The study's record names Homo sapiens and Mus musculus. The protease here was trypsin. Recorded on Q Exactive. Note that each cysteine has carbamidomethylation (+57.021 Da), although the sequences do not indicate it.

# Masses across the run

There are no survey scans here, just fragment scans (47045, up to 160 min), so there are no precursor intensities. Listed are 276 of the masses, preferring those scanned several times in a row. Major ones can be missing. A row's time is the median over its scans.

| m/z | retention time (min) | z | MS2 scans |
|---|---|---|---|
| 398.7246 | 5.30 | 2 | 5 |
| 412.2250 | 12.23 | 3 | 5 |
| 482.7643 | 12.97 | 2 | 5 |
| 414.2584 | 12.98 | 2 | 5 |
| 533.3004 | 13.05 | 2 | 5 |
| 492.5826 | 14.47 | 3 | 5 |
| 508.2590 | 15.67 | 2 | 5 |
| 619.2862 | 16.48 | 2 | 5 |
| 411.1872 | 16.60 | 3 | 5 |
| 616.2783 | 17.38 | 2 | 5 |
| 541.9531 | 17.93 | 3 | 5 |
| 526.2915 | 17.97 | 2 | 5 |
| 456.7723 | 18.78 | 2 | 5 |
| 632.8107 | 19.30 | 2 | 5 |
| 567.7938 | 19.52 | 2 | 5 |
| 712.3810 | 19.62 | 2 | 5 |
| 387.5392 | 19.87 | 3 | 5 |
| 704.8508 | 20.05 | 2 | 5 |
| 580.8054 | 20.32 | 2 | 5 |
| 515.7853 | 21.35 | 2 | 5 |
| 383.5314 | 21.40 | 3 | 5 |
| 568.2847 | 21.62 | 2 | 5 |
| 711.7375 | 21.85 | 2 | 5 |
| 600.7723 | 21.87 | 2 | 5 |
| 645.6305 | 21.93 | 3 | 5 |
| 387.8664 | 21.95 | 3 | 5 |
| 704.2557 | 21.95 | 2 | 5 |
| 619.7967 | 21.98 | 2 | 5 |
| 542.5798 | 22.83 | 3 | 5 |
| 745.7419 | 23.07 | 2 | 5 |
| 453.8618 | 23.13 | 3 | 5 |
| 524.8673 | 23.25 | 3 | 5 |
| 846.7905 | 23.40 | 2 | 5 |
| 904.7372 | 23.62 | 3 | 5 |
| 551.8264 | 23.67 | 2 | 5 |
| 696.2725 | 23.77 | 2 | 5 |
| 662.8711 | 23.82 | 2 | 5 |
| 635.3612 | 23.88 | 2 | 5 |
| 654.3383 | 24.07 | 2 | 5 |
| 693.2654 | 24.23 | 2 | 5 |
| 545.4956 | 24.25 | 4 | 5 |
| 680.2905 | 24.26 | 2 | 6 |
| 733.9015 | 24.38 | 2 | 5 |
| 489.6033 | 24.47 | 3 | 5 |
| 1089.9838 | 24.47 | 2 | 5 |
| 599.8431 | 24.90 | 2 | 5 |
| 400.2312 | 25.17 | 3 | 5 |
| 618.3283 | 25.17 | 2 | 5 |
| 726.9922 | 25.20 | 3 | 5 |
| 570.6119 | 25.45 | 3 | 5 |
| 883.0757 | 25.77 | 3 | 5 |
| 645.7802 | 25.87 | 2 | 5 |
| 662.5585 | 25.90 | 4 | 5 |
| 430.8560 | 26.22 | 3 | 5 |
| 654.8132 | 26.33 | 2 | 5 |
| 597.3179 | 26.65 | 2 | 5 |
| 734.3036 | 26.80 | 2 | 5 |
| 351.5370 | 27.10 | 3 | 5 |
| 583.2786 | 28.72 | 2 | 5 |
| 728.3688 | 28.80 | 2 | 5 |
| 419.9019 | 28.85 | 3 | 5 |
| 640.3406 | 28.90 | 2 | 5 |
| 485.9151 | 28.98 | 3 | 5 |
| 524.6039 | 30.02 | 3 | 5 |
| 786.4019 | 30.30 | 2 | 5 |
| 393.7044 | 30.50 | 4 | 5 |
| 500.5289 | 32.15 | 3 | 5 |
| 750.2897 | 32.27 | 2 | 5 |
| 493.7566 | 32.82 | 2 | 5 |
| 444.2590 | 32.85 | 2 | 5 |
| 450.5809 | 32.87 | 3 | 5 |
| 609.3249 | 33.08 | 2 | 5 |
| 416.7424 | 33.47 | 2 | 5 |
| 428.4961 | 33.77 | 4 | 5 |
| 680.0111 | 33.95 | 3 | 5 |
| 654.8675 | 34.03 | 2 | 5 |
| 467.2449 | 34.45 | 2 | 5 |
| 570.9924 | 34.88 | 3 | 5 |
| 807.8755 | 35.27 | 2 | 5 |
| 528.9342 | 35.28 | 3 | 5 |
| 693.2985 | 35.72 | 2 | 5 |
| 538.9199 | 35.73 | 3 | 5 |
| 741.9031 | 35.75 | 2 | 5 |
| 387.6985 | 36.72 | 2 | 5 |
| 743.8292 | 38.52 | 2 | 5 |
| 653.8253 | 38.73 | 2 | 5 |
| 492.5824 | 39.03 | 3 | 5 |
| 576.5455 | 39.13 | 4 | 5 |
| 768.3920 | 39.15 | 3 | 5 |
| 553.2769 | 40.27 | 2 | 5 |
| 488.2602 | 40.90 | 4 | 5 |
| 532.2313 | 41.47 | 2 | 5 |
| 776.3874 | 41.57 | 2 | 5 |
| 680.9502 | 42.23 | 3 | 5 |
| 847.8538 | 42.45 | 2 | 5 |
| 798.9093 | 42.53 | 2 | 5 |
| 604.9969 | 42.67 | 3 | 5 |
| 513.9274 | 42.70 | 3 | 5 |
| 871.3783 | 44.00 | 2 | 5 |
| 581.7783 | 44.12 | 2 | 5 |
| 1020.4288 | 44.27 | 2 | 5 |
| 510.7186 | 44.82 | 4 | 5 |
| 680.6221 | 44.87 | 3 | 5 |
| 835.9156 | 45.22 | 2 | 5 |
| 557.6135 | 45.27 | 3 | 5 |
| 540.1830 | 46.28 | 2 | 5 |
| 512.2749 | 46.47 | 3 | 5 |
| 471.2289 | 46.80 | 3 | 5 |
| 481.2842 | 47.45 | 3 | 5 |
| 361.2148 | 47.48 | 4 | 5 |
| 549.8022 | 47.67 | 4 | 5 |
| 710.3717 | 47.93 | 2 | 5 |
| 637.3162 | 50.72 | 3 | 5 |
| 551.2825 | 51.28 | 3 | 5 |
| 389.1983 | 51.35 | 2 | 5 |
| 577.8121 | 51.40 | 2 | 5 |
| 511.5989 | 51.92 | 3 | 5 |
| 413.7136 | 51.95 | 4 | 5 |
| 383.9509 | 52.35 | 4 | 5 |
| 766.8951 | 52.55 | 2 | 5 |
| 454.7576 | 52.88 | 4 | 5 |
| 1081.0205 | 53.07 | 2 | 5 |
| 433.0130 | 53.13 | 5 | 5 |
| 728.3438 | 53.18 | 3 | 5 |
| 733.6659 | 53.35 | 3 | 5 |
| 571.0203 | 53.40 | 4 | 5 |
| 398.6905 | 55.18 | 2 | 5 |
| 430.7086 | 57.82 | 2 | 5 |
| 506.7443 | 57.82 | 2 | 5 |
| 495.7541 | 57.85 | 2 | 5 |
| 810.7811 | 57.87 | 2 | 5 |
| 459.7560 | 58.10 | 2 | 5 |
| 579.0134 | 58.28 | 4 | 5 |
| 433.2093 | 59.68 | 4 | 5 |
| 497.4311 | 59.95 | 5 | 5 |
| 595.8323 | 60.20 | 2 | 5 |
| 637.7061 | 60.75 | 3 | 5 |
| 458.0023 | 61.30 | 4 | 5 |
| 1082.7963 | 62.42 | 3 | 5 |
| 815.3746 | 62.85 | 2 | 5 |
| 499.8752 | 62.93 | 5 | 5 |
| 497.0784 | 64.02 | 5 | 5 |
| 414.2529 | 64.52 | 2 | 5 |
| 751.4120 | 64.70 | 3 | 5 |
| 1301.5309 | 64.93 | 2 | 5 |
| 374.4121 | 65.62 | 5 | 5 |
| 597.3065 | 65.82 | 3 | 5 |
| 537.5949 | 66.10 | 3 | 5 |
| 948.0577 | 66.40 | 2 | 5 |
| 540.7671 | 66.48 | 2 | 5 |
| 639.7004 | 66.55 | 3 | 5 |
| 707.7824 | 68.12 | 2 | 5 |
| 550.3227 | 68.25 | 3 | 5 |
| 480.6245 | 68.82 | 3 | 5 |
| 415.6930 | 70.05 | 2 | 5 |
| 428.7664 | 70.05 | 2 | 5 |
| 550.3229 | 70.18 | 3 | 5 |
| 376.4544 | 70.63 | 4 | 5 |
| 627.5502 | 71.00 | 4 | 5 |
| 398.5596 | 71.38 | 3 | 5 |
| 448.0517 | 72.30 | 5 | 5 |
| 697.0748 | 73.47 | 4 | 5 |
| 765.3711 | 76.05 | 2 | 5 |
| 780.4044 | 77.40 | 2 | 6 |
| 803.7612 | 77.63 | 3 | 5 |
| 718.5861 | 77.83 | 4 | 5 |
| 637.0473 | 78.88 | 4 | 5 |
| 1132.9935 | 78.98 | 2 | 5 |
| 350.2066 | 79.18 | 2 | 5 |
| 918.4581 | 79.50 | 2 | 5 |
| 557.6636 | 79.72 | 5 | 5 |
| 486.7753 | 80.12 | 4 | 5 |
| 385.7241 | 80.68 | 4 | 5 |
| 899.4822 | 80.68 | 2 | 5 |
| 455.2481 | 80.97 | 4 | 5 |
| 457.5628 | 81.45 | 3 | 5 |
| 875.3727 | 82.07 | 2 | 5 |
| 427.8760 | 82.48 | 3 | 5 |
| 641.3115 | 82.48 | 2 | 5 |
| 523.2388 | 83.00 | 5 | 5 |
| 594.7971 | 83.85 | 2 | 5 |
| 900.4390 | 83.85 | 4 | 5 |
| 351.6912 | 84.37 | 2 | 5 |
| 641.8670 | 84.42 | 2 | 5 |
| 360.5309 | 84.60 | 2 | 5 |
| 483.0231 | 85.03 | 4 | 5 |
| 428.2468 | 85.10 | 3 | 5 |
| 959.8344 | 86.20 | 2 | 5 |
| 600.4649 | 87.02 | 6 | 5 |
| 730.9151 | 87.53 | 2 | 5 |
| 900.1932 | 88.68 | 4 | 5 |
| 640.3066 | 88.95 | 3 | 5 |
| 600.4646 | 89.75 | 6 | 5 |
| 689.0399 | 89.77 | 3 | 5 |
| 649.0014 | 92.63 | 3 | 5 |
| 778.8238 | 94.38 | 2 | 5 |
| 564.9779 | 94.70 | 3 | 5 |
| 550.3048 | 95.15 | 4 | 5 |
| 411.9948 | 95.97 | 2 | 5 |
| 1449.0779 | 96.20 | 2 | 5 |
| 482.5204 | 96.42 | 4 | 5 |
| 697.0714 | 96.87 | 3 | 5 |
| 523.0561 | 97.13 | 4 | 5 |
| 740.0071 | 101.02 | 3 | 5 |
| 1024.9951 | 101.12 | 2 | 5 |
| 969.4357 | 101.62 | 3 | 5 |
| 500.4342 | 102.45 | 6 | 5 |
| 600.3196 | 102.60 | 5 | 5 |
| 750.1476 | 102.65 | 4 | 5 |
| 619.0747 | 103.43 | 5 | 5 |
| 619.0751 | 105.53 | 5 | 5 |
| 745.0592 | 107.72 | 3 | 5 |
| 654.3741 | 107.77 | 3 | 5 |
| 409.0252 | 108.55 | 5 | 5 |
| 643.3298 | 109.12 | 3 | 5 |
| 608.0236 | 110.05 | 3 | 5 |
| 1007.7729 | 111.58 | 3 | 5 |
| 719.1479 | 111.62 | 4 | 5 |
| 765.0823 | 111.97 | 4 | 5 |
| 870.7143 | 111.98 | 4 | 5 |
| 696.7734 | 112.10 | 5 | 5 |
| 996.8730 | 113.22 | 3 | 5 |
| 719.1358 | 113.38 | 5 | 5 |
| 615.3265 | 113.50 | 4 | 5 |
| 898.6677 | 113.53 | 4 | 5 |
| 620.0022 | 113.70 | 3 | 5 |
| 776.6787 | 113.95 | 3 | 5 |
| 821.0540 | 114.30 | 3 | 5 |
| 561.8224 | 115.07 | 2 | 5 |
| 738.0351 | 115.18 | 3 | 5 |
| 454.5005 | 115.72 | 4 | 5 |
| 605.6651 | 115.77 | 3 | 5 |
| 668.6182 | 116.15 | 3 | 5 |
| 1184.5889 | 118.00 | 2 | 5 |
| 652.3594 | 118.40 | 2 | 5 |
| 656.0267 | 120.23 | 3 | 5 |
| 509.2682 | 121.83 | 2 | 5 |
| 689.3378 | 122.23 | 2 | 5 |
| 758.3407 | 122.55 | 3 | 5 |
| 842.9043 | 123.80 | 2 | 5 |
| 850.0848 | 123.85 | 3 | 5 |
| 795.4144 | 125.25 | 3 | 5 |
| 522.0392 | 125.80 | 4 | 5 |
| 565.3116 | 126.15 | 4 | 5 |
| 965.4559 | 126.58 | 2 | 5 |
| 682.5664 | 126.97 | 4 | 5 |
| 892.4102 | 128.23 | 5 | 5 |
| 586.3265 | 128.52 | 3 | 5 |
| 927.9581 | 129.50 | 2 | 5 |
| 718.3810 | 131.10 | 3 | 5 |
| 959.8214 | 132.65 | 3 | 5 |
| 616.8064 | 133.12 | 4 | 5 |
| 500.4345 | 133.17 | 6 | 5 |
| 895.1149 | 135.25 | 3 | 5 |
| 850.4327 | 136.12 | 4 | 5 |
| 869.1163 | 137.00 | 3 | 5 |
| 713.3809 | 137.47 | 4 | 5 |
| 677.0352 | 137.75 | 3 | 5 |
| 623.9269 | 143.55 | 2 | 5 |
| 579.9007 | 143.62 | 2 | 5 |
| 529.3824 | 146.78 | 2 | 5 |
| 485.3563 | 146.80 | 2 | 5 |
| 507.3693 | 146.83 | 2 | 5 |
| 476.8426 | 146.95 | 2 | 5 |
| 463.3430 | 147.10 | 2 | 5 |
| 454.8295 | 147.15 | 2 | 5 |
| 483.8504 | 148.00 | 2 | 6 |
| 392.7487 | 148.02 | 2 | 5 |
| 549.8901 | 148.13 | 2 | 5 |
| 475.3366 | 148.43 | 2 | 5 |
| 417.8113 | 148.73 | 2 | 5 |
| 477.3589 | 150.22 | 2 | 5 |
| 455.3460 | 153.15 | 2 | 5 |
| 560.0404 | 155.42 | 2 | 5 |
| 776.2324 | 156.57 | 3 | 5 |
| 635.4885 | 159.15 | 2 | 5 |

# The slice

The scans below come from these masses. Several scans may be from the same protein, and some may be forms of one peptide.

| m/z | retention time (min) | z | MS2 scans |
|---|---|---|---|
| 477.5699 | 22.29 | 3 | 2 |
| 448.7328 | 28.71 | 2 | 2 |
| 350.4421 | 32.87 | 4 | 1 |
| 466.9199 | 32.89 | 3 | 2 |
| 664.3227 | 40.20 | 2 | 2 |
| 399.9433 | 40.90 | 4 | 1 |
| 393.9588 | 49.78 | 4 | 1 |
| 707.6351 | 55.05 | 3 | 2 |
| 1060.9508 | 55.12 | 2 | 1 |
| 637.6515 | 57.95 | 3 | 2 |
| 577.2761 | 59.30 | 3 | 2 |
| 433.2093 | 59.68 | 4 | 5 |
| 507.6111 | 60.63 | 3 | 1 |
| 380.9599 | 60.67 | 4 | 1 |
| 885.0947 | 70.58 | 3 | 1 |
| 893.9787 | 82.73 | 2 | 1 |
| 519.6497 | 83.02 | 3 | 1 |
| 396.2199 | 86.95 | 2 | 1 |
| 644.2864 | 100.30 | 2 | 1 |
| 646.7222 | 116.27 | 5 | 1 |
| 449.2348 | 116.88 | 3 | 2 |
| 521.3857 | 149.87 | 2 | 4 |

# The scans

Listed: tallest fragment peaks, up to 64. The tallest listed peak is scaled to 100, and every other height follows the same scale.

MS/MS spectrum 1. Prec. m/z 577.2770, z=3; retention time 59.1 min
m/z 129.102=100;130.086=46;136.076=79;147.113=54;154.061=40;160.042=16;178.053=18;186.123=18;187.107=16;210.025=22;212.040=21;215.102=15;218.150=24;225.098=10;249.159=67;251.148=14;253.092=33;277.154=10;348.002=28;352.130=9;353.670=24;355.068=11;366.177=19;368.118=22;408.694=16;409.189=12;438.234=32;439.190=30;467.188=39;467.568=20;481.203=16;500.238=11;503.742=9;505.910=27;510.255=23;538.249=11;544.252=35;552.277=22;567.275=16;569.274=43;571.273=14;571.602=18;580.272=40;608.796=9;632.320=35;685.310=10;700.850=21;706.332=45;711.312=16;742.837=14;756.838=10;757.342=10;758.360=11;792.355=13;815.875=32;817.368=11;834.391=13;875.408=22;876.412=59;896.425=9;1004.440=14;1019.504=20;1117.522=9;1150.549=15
Sequences that fit:
- VDDHLMGKQHMGYAK | 0.99
From: Luc7-like protein 3 (LUC7L3, O95232)
What each peak is: y1-H2O (129.102), y1-NH3 (130.086), immonium Y (136.076), y1 (147.113), int. GK (186.123), a2 (187.107), b2 (215.102), y2 (218.150), int. DH-CO (225.098), int. HL (251.148), int. DH (253.092), int. MGY (352.130), y6^2+ (353.670), int. DHL (366.177), int. DDH (368.118), y7-NH3^2+ (409.189), y4 (438.234), a4 (439.190), b4 (467.188), y12^3+ (467.568), int. DDHL (481.203), b9-H2O^2+ (503.742), y13^3+ (505.910), y9^2+ (510.255), y14^3+ (544.252), a5 (552.277), y5 (569.274), p-H2O^3+ (571.273), p-NH3^3+ (571.602), b5 (580.272), y11^2+ (632.320), y12^2+ (700.850), y6 (706.332), b6 (711.312), b13^2+ (756.838), b13^2+ isotope (757.342), y13^2+ (758.360), b14^2+ (792.355), y14^2+ (815.875), y7-NH3 (817.368), y7 (834.391), b8 (896.425), y9 (1019.504), y10 (1150.549)

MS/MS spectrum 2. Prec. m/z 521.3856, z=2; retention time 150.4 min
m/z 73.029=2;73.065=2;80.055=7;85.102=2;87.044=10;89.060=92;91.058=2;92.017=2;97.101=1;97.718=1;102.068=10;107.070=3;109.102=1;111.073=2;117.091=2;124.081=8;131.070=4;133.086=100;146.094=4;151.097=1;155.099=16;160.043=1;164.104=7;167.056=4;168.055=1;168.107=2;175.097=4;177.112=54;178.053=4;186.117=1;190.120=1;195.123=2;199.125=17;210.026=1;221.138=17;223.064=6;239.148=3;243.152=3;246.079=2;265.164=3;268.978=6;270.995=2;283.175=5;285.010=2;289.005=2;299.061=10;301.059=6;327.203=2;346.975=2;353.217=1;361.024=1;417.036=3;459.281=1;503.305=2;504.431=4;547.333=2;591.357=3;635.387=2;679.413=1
Sequences that fit: no reliable match

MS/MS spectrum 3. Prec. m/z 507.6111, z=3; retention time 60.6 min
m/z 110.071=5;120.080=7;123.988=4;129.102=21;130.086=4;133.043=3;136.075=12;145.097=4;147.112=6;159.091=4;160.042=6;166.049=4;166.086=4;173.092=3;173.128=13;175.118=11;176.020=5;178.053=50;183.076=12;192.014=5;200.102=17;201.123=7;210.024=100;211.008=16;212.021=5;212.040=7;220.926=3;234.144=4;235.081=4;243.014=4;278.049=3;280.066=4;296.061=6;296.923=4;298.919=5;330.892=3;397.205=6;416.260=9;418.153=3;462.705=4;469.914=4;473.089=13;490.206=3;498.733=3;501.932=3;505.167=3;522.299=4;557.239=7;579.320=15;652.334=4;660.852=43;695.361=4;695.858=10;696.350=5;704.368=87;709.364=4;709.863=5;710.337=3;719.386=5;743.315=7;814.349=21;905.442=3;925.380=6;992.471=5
Sequences that fit:
- LSYNVREKDIQR | 0.99
From: Serine/arginine-rich splicing factor 6 (SRSF6, Q13247)
What each peak is: immonium Y (136.075), a2 (173.128), y1 (175.118), b2 (201.123), y3 (416.260), y11^3+ (469.914), p-NH3^3+ (501.932), y8^2+ (522.299), y9^2+ (579.320), y10-NH3^2+ (652.334), y10^2+ (660.852), y11-H2O^2+ (695.361), y11-NH3^2+ (695.858), y11^2+ (704.368)

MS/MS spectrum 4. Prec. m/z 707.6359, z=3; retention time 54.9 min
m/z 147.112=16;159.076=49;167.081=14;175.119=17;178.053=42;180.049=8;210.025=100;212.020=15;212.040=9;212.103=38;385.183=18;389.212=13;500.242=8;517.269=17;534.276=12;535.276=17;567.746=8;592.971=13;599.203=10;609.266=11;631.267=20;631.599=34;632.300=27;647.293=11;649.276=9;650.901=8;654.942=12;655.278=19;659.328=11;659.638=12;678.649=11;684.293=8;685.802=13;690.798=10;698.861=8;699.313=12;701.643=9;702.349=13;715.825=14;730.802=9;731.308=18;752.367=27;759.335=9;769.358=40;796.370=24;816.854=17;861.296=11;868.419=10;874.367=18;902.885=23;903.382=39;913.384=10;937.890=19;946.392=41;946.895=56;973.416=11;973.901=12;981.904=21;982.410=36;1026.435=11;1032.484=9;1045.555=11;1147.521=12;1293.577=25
Sequences that fit:
- ASASGDDSHFDYVHDQNQK | 0.99
From: Isoform 2 of Band 4.1-like protein 4B (EPB41L4B, Q9H329-2)
What each peak is: y1 (147.112), b2 (159.076), b3-H2O (212.103), y6^2+ (385.183), y3 (389.212), y4-NH3 (500.242), y4 (517.269), y16^3+ (631.267), y16^3+ isotope (631.599), y5 (632.300), y10^2+ (647.293), y17^3+ (654.942), y17^3+ isotope (655.278), y11^2+ (715.825), y12^2+ (759.335), y6 (769.358), y13^2+ (816.854), y7 (868.419), y14^2+ (874.367), y15^2+ (902.885), y15^2+ isotope (903.382), y16-NH3^2+ (937.890), y16^2+ (946.392), y16^2+ isotope (946.895), y17^2+ (981.904), y17^2+ isotope (982.410), y10 (1293.577)

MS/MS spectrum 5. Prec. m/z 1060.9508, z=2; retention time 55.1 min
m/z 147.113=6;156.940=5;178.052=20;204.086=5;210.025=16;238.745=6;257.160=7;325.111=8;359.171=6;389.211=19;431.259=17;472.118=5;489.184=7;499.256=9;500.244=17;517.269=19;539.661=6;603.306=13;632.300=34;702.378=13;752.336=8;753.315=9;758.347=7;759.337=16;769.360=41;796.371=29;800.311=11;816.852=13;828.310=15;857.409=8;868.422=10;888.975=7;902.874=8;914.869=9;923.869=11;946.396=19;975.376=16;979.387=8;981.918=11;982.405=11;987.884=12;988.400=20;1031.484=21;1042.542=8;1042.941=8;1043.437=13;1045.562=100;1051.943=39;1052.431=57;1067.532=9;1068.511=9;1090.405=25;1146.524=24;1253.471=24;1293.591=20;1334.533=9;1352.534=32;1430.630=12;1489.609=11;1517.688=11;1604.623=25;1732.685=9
The same neutral mass as scan 4, in a different charge state and at about the same time. The peaks in common include that scan's y6, y7, y10, y12^2+, y13^2+, y15^2+, y16^2+ and y17^2+.
Sequences that fit:
- ASASGDDSHFDYVHDQNQK | 0.99
From: Isoform 2 of Band 4.1-like protein 4B (EPB41L4B, Q9H329-2)
What each peak is: y1 (147.113), y2-H2O (257.160), y3 (389.211), y4-NH3 (500.244), y4 (517.269), y5 (632.300), y6-NH3 (752.336), y12^2+ (759.337), y6 (769.360), a9 (800.311), y13^2+ (816.852), b9 (828.310), y7 (868.422), y15^2+ (902.874), b17-H2O^2+ (914.869), b17^2+ (923.869), y16^2+ (946.396), b10 (975.376), b18-NH3^2+ (979.387), y17^2+ (981.918), b18^2+ (987.884), y8 (1031.484), p-H2O^2+ (1051.943), p-NH3^2+ (1052.431), b11 (1090.405), y9 (1146.524), b12 (1253.471), y10 (1293.591), b13-H2O (1334.533), b13 (1352.534), y11 (1430.630), b14 (1489.609), y12 (1517.688), b15 (1604.623), b16 (1732.685)

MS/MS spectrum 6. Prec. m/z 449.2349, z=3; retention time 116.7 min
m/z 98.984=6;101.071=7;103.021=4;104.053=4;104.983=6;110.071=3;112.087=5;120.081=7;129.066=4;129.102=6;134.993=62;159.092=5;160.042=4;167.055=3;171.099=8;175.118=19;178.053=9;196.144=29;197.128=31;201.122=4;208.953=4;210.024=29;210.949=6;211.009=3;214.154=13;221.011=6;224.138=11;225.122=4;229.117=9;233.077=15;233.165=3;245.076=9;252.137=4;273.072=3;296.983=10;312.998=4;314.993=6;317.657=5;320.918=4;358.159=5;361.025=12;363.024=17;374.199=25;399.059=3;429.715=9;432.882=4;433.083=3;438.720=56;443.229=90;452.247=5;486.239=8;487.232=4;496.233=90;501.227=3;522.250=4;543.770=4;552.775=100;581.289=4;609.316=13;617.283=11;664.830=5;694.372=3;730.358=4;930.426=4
Sequences that fit:
- QLLDELMGRDR | 0.99
From: Luc7-like protein 3 (LUC7L3, O95232)
What each peak is: a1 (101.071), immonium M (104.053), immonium R-NH3 (112.087), y1 (175.118), int. LD-CO (201.122), a2 (214.154), b2-H2O (224.138), b2-NH3 (225.122), int. LD (229.117), int. DE (245.076), y4^2+ (252.137), y5^2+ (317.657), int. LDE (358.159), y6^2+ (374.199), y7-H2O^2+ (429.715), y7^2+ (438.720), p-H2O^3+ (443.229), b4-H2O (452.247), y4-NH3 (486.239), y8-H2O^2+ (487.232), y8^2+ (496.233), y9-H2O^2+ (543.770), y9^2+ (552.775), b5-H2O (581.289), y10^2+ (609.316), y5-NH3 (617.283), b6-H2O (694.372), y6-NH3 (730.358)

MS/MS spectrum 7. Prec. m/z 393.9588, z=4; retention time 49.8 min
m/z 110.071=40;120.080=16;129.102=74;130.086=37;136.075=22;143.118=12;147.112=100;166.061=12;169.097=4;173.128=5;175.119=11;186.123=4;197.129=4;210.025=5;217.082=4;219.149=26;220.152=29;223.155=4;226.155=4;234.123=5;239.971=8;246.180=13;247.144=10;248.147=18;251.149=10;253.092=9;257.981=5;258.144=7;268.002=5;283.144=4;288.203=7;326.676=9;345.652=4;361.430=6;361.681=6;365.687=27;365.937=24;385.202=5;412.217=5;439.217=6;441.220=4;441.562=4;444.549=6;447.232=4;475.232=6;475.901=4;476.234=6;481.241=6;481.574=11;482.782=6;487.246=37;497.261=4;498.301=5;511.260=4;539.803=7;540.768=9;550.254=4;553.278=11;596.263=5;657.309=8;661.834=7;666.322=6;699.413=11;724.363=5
Sequences that fit:
- IHDENLRKQYEK | 0.99
From: Luc7-like protein 3 (LUC7L3, O95232)
What each peak is: immonium H (110.071), y1-H2O (129.102), y1-NH3 (130.086), immonium Y (136.075), y1 (147.112), a2 (223.155), b2 (251.149), y2-H2O (258.144), b6^2+ (361.681), y11^4+ (365.687), y11^4+ isotope (365.937), y3 (439.217), y10^3+ (441.562), b11^3+ (476.234), y7^2+ (482.782), y11^3+ (487.246), y8^2+ (539.803), y4-NH3 (550.254), y10^2+ (661.834)

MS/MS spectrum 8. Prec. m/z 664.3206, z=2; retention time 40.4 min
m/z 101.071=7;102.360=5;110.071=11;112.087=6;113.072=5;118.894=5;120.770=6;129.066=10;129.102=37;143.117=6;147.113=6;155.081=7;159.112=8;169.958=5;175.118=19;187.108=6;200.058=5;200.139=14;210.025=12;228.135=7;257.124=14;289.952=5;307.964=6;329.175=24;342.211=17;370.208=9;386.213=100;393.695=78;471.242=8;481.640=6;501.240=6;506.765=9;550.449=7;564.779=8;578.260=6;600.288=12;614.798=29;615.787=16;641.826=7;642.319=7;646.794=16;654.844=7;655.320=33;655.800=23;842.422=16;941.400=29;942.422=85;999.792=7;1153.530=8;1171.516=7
Sequences that fit:
- GAAGLGDERDGGPR | 0.99
From: Isoform 2 of Band 4.1-like protein 4B (EPB41L4B, Q9H329-2) (or a close relative)
What each peak is: a2 (101.071), immonium R-NH3 (112.087), b2 (129.066), int. GP (155.081), y1 (175.118), int. GLG (228.135), b4 (257.124), a5 (342.211), b5 (370.208), y4 (386.213), y7^2+ (393.695), y5 (501.240), y11^2+ (564.779), y12^2+ (600.288), p-H2O^2+ (655.320), p-NH3^2+ (655.800), y9-NH3 (941.400), b10 (942.422), b13 (1153.530)

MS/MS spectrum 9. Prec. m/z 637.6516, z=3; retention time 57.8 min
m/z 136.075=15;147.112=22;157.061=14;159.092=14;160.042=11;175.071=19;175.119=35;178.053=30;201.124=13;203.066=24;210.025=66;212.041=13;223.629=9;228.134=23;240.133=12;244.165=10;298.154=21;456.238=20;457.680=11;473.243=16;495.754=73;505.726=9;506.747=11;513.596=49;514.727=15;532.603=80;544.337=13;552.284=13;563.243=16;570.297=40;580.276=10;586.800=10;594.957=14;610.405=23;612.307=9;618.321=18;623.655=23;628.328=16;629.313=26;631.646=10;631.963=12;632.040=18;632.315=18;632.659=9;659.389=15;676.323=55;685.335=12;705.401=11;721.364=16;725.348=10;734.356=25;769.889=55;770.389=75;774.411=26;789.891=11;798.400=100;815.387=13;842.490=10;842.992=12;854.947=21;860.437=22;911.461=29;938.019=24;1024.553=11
Sequences that fit:
- SDLGPCEKIHDENLRK | 0.99
From: Luc7-like protein 3 (LUC7L3, O95232)
What each peak is: y1 (147.112), a2 (175.071), b2 (203.066), y7^2+ (456.238), y13^3+ (532.603), y14^3+ (570.297), p-H2O^3+ (631.646), y5 (659.389), y11^2+ (721.364), y12^2+ (769.889), y12^2+ isotope (770.389), y6 (774.411), y13-NH3^2+ (789.891), y13^2+ (798.400), y14^2+ (854.947), y7 (911.461), y8 (1024.553)

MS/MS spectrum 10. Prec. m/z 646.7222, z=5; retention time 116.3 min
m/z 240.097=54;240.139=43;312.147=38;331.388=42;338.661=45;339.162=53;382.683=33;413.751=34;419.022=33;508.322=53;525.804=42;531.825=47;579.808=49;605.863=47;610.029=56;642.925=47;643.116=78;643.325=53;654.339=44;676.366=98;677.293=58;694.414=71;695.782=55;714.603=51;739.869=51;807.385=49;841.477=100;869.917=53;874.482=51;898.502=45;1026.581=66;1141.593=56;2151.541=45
Sequences that fit: none found

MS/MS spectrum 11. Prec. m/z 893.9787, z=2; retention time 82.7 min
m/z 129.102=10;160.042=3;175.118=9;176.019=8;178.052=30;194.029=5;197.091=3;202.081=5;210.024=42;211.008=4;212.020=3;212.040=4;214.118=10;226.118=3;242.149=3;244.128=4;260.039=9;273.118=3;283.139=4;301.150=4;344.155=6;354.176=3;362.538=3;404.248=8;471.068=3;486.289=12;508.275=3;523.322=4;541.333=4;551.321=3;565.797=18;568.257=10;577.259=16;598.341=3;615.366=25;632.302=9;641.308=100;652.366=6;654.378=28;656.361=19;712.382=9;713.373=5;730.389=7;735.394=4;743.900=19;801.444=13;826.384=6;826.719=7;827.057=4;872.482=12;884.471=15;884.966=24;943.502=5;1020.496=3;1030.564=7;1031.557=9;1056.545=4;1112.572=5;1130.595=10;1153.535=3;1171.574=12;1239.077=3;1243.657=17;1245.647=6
Sequences that fit:
- ALDKLDGTEIN[Deamidated]GRNIR selected as M+1 | 0.75
From: Serine/arginine-rich splicing factor 6 (SRSF6, Q13247), if the peptide is right
What each peak is: y1 (175.118), b5-H2O (523.322), b5 (541.333), y10^2+ (565.797), y5-NH3 (598.341), y5 (615.366), b6 (656.361), b7 (713.373), y6 (730.389), y13-NH3^2+ (735.394), y13^2+ (743.900), p-H2O^2+ (884.471), p-NH3^2+ (884.966), b10 (1056.545), y10-H2O (1112.572), y10 (1130.595), b11 (1171.574)

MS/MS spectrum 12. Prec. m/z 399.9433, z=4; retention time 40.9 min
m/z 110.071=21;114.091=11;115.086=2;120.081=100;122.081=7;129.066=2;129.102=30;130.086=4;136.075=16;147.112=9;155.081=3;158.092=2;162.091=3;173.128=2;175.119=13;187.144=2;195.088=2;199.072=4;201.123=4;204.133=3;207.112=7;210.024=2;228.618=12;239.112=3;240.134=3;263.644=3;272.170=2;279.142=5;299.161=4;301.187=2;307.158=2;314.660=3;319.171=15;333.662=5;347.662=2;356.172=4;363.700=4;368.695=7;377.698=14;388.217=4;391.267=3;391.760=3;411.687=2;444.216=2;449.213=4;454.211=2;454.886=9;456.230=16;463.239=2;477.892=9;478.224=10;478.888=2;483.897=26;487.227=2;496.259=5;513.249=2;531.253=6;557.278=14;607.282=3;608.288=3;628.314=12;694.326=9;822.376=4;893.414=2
Sequences that fit:
- FSGRTEYQATHGSR | 0.99
From: Isoform 2 of Band 4.1-like protein 4B (EPB41L4B, Q9H329-2) (or a close relative)
What each peak is: immonium H (110.071), immonium F (120.081), immonium Y (136.075), y1-NH3 (158.092), y1 (175.119), int. HG (195.088), a2 (207.112), y4^2+ (228.618), int. TH (239.112), y5^2+ (279.142), y6^2+ (314.660), y3 (319.171), int. GRTE (444.216), y12^3+ (454.886), y4 (456.230), y13^3+ (483.897), y5 (557.278), y6 (628.314)

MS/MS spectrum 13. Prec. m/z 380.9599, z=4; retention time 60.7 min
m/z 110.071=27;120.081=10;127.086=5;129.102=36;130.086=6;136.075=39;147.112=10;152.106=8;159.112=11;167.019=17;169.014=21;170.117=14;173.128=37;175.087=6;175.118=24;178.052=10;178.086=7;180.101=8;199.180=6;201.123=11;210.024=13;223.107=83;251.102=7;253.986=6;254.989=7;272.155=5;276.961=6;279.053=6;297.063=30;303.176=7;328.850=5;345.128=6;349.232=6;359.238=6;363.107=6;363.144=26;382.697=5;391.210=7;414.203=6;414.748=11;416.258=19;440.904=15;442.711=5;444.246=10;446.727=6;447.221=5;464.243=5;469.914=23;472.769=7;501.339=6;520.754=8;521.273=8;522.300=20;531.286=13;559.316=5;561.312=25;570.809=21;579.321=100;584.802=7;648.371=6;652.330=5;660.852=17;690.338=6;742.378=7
Same neutral mass as scan 3, at another charge and at about the same time. Shared peaks include scan 3's b2, y1, y3, y8^2+, y9^2+, y10^2+ and y11^3+.
Sequences that fit:
- LSYNVREKDIQR | 0.99
From: Serine/arginine-rich splicing factor 6 (SRSF6, Q13247)
What each peak is: immonium Y (136.075), a2 (173.128), y1 (175.118), b2 (201.123), y2 (303.176), y3 (416.258), y10^3+ (440.904), y11^3+ (469.914), y7^2+ (472.769), y8^2+ (522.300), y4 (531.286), y9-NH3^2+ (570.809), y9^2+ (579.321), y10^2+ (660.852)

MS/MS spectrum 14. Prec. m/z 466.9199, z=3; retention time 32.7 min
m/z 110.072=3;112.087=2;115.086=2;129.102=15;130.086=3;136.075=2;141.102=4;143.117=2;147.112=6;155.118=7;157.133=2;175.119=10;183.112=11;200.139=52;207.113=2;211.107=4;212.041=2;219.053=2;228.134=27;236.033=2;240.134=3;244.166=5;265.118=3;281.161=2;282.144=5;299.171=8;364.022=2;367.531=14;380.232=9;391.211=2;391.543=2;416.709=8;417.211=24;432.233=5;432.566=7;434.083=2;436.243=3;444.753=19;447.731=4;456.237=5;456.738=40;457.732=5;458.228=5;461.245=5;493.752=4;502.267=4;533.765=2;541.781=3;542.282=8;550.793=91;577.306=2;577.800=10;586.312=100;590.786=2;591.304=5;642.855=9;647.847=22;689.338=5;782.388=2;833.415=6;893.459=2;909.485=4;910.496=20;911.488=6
Sequences that fit:
- NLAPDEKRSNVR | 0.99
From: Luc7-like protein 3 (LUC7L3, O95232)
What each peak is: immonium R-NH3 (112.087), y1 (175.119), a2 (200.139), b2-NH3 (211.107), b2 (228.134), b3-H2O (281.161), b3-NH3 (282.144), b3 (299.171), y9^3+ (367.531), y6^2+ (380.232), y10^3+ (391.211), y10^3+ isotope (391.543), y7-NH3^2+ (436.243), y7^2+ (444.753), p-NH3^3+ (461.245), y8-NH3^2+ (493.752), y8^2+ (502.267), y9-NH3^2+ (542.282), y9^2+ (550.793), y10-H2O^2+ (577.306), y10-NH3^2+ (577.800), y10^2+ (586.312), y11^2+ (642.855)

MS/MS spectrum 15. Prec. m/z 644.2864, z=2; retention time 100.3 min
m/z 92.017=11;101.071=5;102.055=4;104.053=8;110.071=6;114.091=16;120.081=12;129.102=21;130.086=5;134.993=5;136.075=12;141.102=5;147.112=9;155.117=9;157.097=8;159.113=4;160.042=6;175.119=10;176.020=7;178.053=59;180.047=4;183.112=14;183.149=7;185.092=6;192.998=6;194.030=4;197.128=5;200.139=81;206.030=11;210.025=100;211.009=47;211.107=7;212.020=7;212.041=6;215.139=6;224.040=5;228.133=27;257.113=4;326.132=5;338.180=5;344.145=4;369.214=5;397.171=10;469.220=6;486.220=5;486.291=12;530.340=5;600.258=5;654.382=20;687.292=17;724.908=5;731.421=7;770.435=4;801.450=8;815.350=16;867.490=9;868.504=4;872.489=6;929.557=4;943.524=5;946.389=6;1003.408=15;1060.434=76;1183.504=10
Sequences that fit:
- NLGGMQSMMYR | 0.99
From: Isoform 2 of Band 4.1-like protein 4B (EPB41L4B, Q9H329-2)
What each peak is: immonium Q (101.071), immonium M (104.053), immonium Y (136.075), y1 (175.119), a2 (200.139), b2-NH3 (211.107), b2 (228.133), y2 (338.180), y5^2+ (344.145), y3 (469.220), y4 (600.258), y5 (687.292), y6 (815.350), y7 (946.389), y8 (1003.408), y9 (1060.434)

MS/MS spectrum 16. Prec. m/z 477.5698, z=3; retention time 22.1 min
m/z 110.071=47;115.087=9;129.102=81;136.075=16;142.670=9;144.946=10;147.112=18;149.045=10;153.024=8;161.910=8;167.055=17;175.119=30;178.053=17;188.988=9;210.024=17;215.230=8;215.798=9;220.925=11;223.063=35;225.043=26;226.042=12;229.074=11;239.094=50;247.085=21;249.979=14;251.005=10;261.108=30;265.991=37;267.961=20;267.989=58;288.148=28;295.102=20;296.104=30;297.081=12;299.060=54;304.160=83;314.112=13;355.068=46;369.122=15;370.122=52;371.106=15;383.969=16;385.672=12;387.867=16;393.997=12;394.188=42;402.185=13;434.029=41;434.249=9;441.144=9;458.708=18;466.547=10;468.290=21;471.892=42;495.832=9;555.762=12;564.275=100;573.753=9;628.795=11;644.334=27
Sequences that fit:
- KRTEEPDRDER | 0.99
From: Luc7-like protein 3 (LUC7L3, O95232)
What each peak is: y1 (175.119), y4^2+ (288.148), y2 (304.160), y6-NH3^2+ (385.672), y6^2+ (394.188), y7^2+ (458.708), p-NH3^3+ (471.892), b9-NH3^2+ (555.762), b9^2+ (564.275), y9^2+ (573.753), b10^2+ (628.795), b5 (644.334)

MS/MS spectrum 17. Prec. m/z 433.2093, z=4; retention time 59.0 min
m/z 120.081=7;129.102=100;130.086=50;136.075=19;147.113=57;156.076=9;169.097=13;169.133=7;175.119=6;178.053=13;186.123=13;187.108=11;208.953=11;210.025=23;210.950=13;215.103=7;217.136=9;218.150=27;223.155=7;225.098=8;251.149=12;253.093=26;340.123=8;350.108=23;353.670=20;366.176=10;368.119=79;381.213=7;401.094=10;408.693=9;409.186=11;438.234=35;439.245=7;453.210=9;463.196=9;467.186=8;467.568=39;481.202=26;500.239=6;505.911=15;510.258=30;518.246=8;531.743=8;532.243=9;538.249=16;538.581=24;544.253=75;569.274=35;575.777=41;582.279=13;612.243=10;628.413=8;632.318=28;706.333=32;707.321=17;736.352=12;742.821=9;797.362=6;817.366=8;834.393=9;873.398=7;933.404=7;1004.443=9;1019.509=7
Same neutral mass as scan 1, in a different charge state and at about the same time. Shared peaks include that scan's y6^2+, y7, y9, y9^2+, y11^2+, y12^3+, y13^3+ and y14^3+.
Sequences that fit:
- VDDHLMGKQHMGYAK | 0.99
From: Luc7-like protein 3 (LUC7L3, O95232)
What each peak is: y1-H2O (129.102), y1-NH3 (130.086), immonium Y (136.075), y1 (147.113), int. GK (186.123), a2 (187.108), b2 (215.103), y2 (218.150), int. HL-CO (223.155), int. DH-CO (225.098), int. HL (251.149), int. DH (253.093), y6^2+ (353.670), int. DHL (366.176), int. DDH (368.119), y3 (381.213), y7-NH3^2+ (409.186), y4 (438.234), b4 (467.186), y12^3+ (467.568), int. DDHL (481.202), y13^3+ (505.911), y9^2+ (510.258), y14^3+ (544.253), y5 (569.274), y10^2+ (575.777), y11^2+ (632.318), y6 (706.333), y7-NH3 (817.366), y7 (834.393), y9 (1019.509)

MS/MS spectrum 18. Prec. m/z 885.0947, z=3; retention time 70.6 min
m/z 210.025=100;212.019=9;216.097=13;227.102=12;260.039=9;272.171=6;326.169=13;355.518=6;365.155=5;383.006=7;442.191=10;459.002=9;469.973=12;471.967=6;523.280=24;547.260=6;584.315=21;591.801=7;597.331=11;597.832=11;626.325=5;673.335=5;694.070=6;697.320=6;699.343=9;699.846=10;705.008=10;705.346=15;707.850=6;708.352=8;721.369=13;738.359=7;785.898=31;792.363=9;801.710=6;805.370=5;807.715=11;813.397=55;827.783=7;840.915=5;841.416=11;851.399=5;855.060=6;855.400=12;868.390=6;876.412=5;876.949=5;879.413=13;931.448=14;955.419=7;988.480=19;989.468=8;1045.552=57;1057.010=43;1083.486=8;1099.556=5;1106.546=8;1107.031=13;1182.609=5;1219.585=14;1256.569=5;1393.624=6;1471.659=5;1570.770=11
Sequences that fit:
- TNPEVHNYQPQYHPNIHPSQPR | 0.99
From: Isoform 2 of Band 4.1-like protein 4B (EPB41L4B, Q9H329-2) (or a close relative)
What each peak is: b2 (216.097), int. PE (227.102), y2 (272.171), int. PEV (326.169), b4 (442.191), y9^2+ (523.280), y5 (584.315), y10^2+ (591.801), y11^2+ (673.335), y6 (721.369), y13^2+ (785.898), b7 (792.363), y20^3+ (813.397), y14-H2O^2+ (840.915), y14-NH3^2+ (841.416), p-NH3^3+ (879.413), y15^2+ (931.448), b8 (955.419), y16^2+ (988.480), y9 (1045.552), y17^2+ (1057.010), b9 (1083.486), y18^2+ (1106.546), y10 (1182.609), y20^2+ (1219.585), b12 (1471.659), y13 (1570.770)

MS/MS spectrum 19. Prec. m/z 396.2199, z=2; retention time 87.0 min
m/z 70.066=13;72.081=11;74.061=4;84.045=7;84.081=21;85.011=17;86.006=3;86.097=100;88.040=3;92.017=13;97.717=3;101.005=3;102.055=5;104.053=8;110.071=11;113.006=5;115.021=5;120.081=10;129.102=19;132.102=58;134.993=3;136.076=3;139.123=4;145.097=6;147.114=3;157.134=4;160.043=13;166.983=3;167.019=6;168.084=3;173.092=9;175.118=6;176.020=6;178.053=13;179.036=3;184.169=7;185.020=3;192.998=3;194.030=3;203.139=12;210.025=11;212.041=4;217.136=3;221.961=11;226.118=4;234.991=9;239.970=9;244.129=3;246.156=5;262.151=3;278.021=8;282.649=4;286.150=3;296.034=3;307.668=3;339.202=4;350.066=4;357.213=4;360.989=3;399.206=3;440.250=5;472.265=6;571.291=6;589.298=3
Sequences that fit:
- DKLMTAL | 0.85
From: Isoform 2 of Band 4.1-like protein 4B (EPB41L4B, Q9H329-2) (or a close relative)
What each peak is: immonium T (74.061), immonium K-NH3 (84.081), immonium L/I (86.097), a1 (88.040), immonium M (104.053), y1 (132.102), y2 (203.139), b2-H2O (226.118), b2 (244.129), b5-H2O^2+ (286.150), b3-H2O (339.202), b3 (357.213), b5-H2O (571.291), b5 (589.298)

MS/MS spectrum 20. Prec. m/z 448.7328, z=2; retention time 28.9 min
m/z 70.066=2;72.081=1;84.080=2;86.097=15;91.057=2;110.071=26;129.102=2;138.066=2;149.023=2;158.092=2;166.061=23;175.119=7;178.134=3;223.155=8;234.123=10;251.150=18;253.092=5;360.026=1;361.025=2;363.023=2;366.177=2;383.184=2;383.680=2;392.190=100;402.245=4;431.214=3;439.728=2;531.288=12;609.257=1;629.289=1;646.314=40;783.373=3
Sequences that fit:
- IHDENLR | 0.99
From: Luc7-like protein 3 (LUC7L3, O95232)
What each peak is: immonium L/I (86.097), immonium H (110.071), y1-NH3 (158.092), y1 (175.119), a2 (223.155), b2 (251.150), int. HD (253.092), b3 (366.177), y6-H2O^2+ (383.184), y6-NH3^2+ (383.680), y6^2+ (392.190), y3 (402.245), p-H2O^2+ (439.728), y4 (531.288), b5 (609.257), y5-NH3 (629.289), y5 (646.314), y6 (783.373)

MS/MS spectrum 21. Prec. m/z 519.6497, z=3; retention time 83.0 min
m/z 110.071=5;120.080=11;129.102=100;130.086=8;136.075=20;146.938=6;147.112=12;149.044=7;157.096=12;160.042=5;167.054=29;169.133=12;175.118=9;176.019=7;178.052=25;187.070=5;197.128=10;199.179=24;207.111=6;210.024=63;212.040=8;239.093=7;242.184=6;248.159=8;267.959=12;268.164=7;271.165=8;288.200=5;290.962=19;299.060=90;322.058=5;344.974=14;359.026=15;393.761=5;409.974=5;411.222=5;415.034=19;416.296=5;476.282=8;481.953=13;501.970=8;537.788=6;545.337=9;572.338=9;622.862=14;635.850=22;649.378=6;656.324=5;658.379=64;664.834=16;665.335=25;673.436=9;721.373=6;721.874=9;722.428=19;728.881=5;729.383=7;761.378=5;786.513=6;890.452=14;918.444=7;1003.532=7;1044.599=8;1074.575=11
Sequences that fit:
- IKATVEELKEKLR | 0.99
From: Luc7-like protein 3 (LUC7L3, O95232)
What each peak is: y1 (175.118), b2 (242.184), y2 (288.200), y6^2+ (393.761), y3 (416.296), y12^3+ (481.953), y4 (545.337), y9^2+ (572.338), y10^2+ (622.862), y11-H2O^2+ (649.378), y11^2+ (658.379), y5 (673.436), y12^2+ (722.428), y6 (786.513), y8 (1044.599)

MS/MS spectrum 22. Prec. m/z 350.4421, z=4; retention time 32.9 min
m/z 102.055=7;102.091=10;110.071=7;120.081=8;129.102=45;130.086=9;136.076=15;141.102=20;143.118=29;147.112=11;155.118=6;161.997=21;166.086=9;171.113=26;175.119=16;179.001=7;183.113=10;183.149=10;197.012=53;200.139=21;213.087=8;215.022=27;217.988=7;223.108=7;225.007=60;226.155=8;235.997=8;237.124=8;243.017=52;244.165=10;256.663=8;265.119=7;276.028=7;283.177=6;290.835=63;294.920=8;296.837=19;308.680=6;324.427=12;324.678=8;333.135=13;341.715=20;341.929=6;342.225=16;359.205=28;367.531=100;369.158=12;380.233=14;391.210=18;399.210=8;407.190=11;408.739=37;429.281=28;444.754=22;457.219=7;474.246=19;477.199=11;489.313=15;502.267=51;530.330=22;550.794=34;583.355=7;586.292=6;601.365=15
Same neutral mass as scan 14, at another charge and at about the same time. Shared peaks include that scan's y1, y6^2+, y7^2+, y8^2+, y9^2+, y9^3+ and y10^3+.
Sequences that fit:
- NLAPDEKRSNVR | 0.99
From: Luc7-like protein 3 (LUC7L3, O95232)
What each peak is: immonium E (102.055), y1 (175.119), a2 (200.139), y7^3+ (296.837), y9^3+ (367.531), y6^2+ (380.233), y10^3+ (391.210), y7^2+ (444.754), y8^2+ (502.267), y9^2+ (550.794)

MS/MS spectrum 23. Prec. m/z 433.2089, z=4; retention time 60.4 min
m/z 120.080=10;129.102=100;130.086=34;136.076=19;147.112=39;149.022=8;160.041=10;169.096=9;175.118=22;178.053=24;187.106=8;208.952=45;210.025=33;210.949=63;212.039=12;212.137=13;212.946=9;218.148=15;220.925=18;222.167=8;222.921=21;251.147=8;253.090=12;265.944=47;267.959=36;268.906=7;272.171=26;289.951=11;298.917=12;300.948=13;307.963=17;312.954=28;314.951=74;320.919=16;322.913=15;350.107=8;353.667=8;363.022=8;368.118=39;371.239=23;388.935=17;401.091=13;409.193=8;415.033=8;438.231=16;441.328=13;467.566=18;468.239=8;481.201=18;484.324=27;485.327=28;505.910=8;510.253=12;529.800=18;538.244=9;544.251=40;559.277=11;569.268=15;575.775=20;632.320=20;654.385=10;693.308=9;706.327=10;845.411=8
The same precursor as scan 17. The peaks in common include that scan's y6, y6^2+, y9^2+, y10^2+, y11^2+, y12^3+, y13^3+ and y14^3+.
Sequences that fit:
- VDDHLMGKQHMGYAK | 0.99
From: Luc7-like protein 3 (LUC7L3, O95232)
What each peak is: y1-H2O (129.102), y1-NH3 (130.086), immonium Y (136.076), y1 (147.112), a2 (187.106), y2 (218.148), y6^2+ (353.667), int. DDH (368.118), y4 (438.231), y12^3+ (467.566), int. DDHL (481.201), y13^3+ (505.910), y9^2+ (510.253), y14^3+ (544.251), y5 (569.268), y10^2+ (575.775), y11^2+ (632.320), b6-H2O (693.308), y6 (706.327)

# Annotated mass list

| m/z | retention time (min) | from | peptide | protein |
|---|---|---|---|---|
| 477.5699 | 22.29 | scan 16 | KRTEEPDRDER | LUC7L3 |
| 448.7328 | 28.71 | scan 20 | IHDENLR | LUC7L3 |
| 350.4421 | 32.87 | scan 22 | NLAPDEKRSNVR | LUC7L3 |
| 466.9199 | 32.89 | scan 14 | NLAPDEKRSNVR | LUC7L3 |
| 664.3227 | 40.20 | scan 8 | GAAGLGDERDGGPR | EPB41L4B (or a close relative) |
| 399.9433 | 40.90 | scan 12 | FSGRTEYQATHGSR | EPB41L4B (or a close relative) |
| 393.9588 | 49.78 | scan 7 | IHDENLRKQYEK | LUC7L3 |
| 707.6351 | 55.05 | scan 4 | ASASGDDSHFDYVHDQNQK | EPB41L4B |
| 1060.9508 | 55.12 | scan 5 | ASASGDDSHFDYVHDQNQK | EPB41L4B |
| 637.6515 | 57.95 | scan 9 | SDLGPCEKIHDENLRK | LUC7L3 |
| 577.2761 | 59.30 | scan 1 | VDDHLMGKQHMGYAK | LUC7L3 |
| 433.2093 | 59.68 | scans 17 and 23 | VDDHLMGKQHMGYAK | LUC7L3 |
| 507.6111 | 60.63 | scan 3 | LSYNVREKDIQR | SRSF6 |
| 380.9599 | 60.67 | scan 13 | LSYNVREKDIQR | SRSF6 |
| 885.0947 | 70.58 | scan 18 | TNPEVHNYQPQYHPNIHPSQPR | EPB41L4B (or a close relative) |
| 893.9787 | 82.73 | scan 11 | ALDKLDGTEIN[Deamidated]GRNIR selected as M+1 (uncertain) | SRSF6, if the peptide is right |
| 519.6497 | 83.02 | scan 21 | IKATVEELKEKLR | LUC7L3 |
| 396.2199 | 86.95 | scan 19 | DKLMTAL | EPB41L4B (or a close relative) |
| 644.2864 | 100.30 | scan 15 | NLGGMQSMMYR | EPB41L4B |
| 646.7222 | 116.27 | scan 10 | no label | - |
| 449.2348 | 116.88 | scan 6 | QLLDELMGRDR | LUC7L3 |
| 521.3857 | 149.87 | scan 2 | probably an ethoxylated polymer, one of a series with steps of C2H4O | - |

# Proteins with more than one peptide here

- Scans 1, 6, 7, 9, 14, 16, 17, 20, 21, 22 and 23: 8 peptides of Luc7-like protein 3 (LUC7L3, O95232). These scans cover residues 6-28, 53-72 and 208-246 of its 432 residues.
- Scans 4, 5, 8, 12, 15, 18 and 19: 6 peptides of Isoform 2 of Band 4.1-like protein 4B (EPB41L4B, Q9H329-2). These scans cover residues 25-38, 389-402, 440-461 and 482-518 of its 518 residues. 4 of the peptides could also come from a close relative.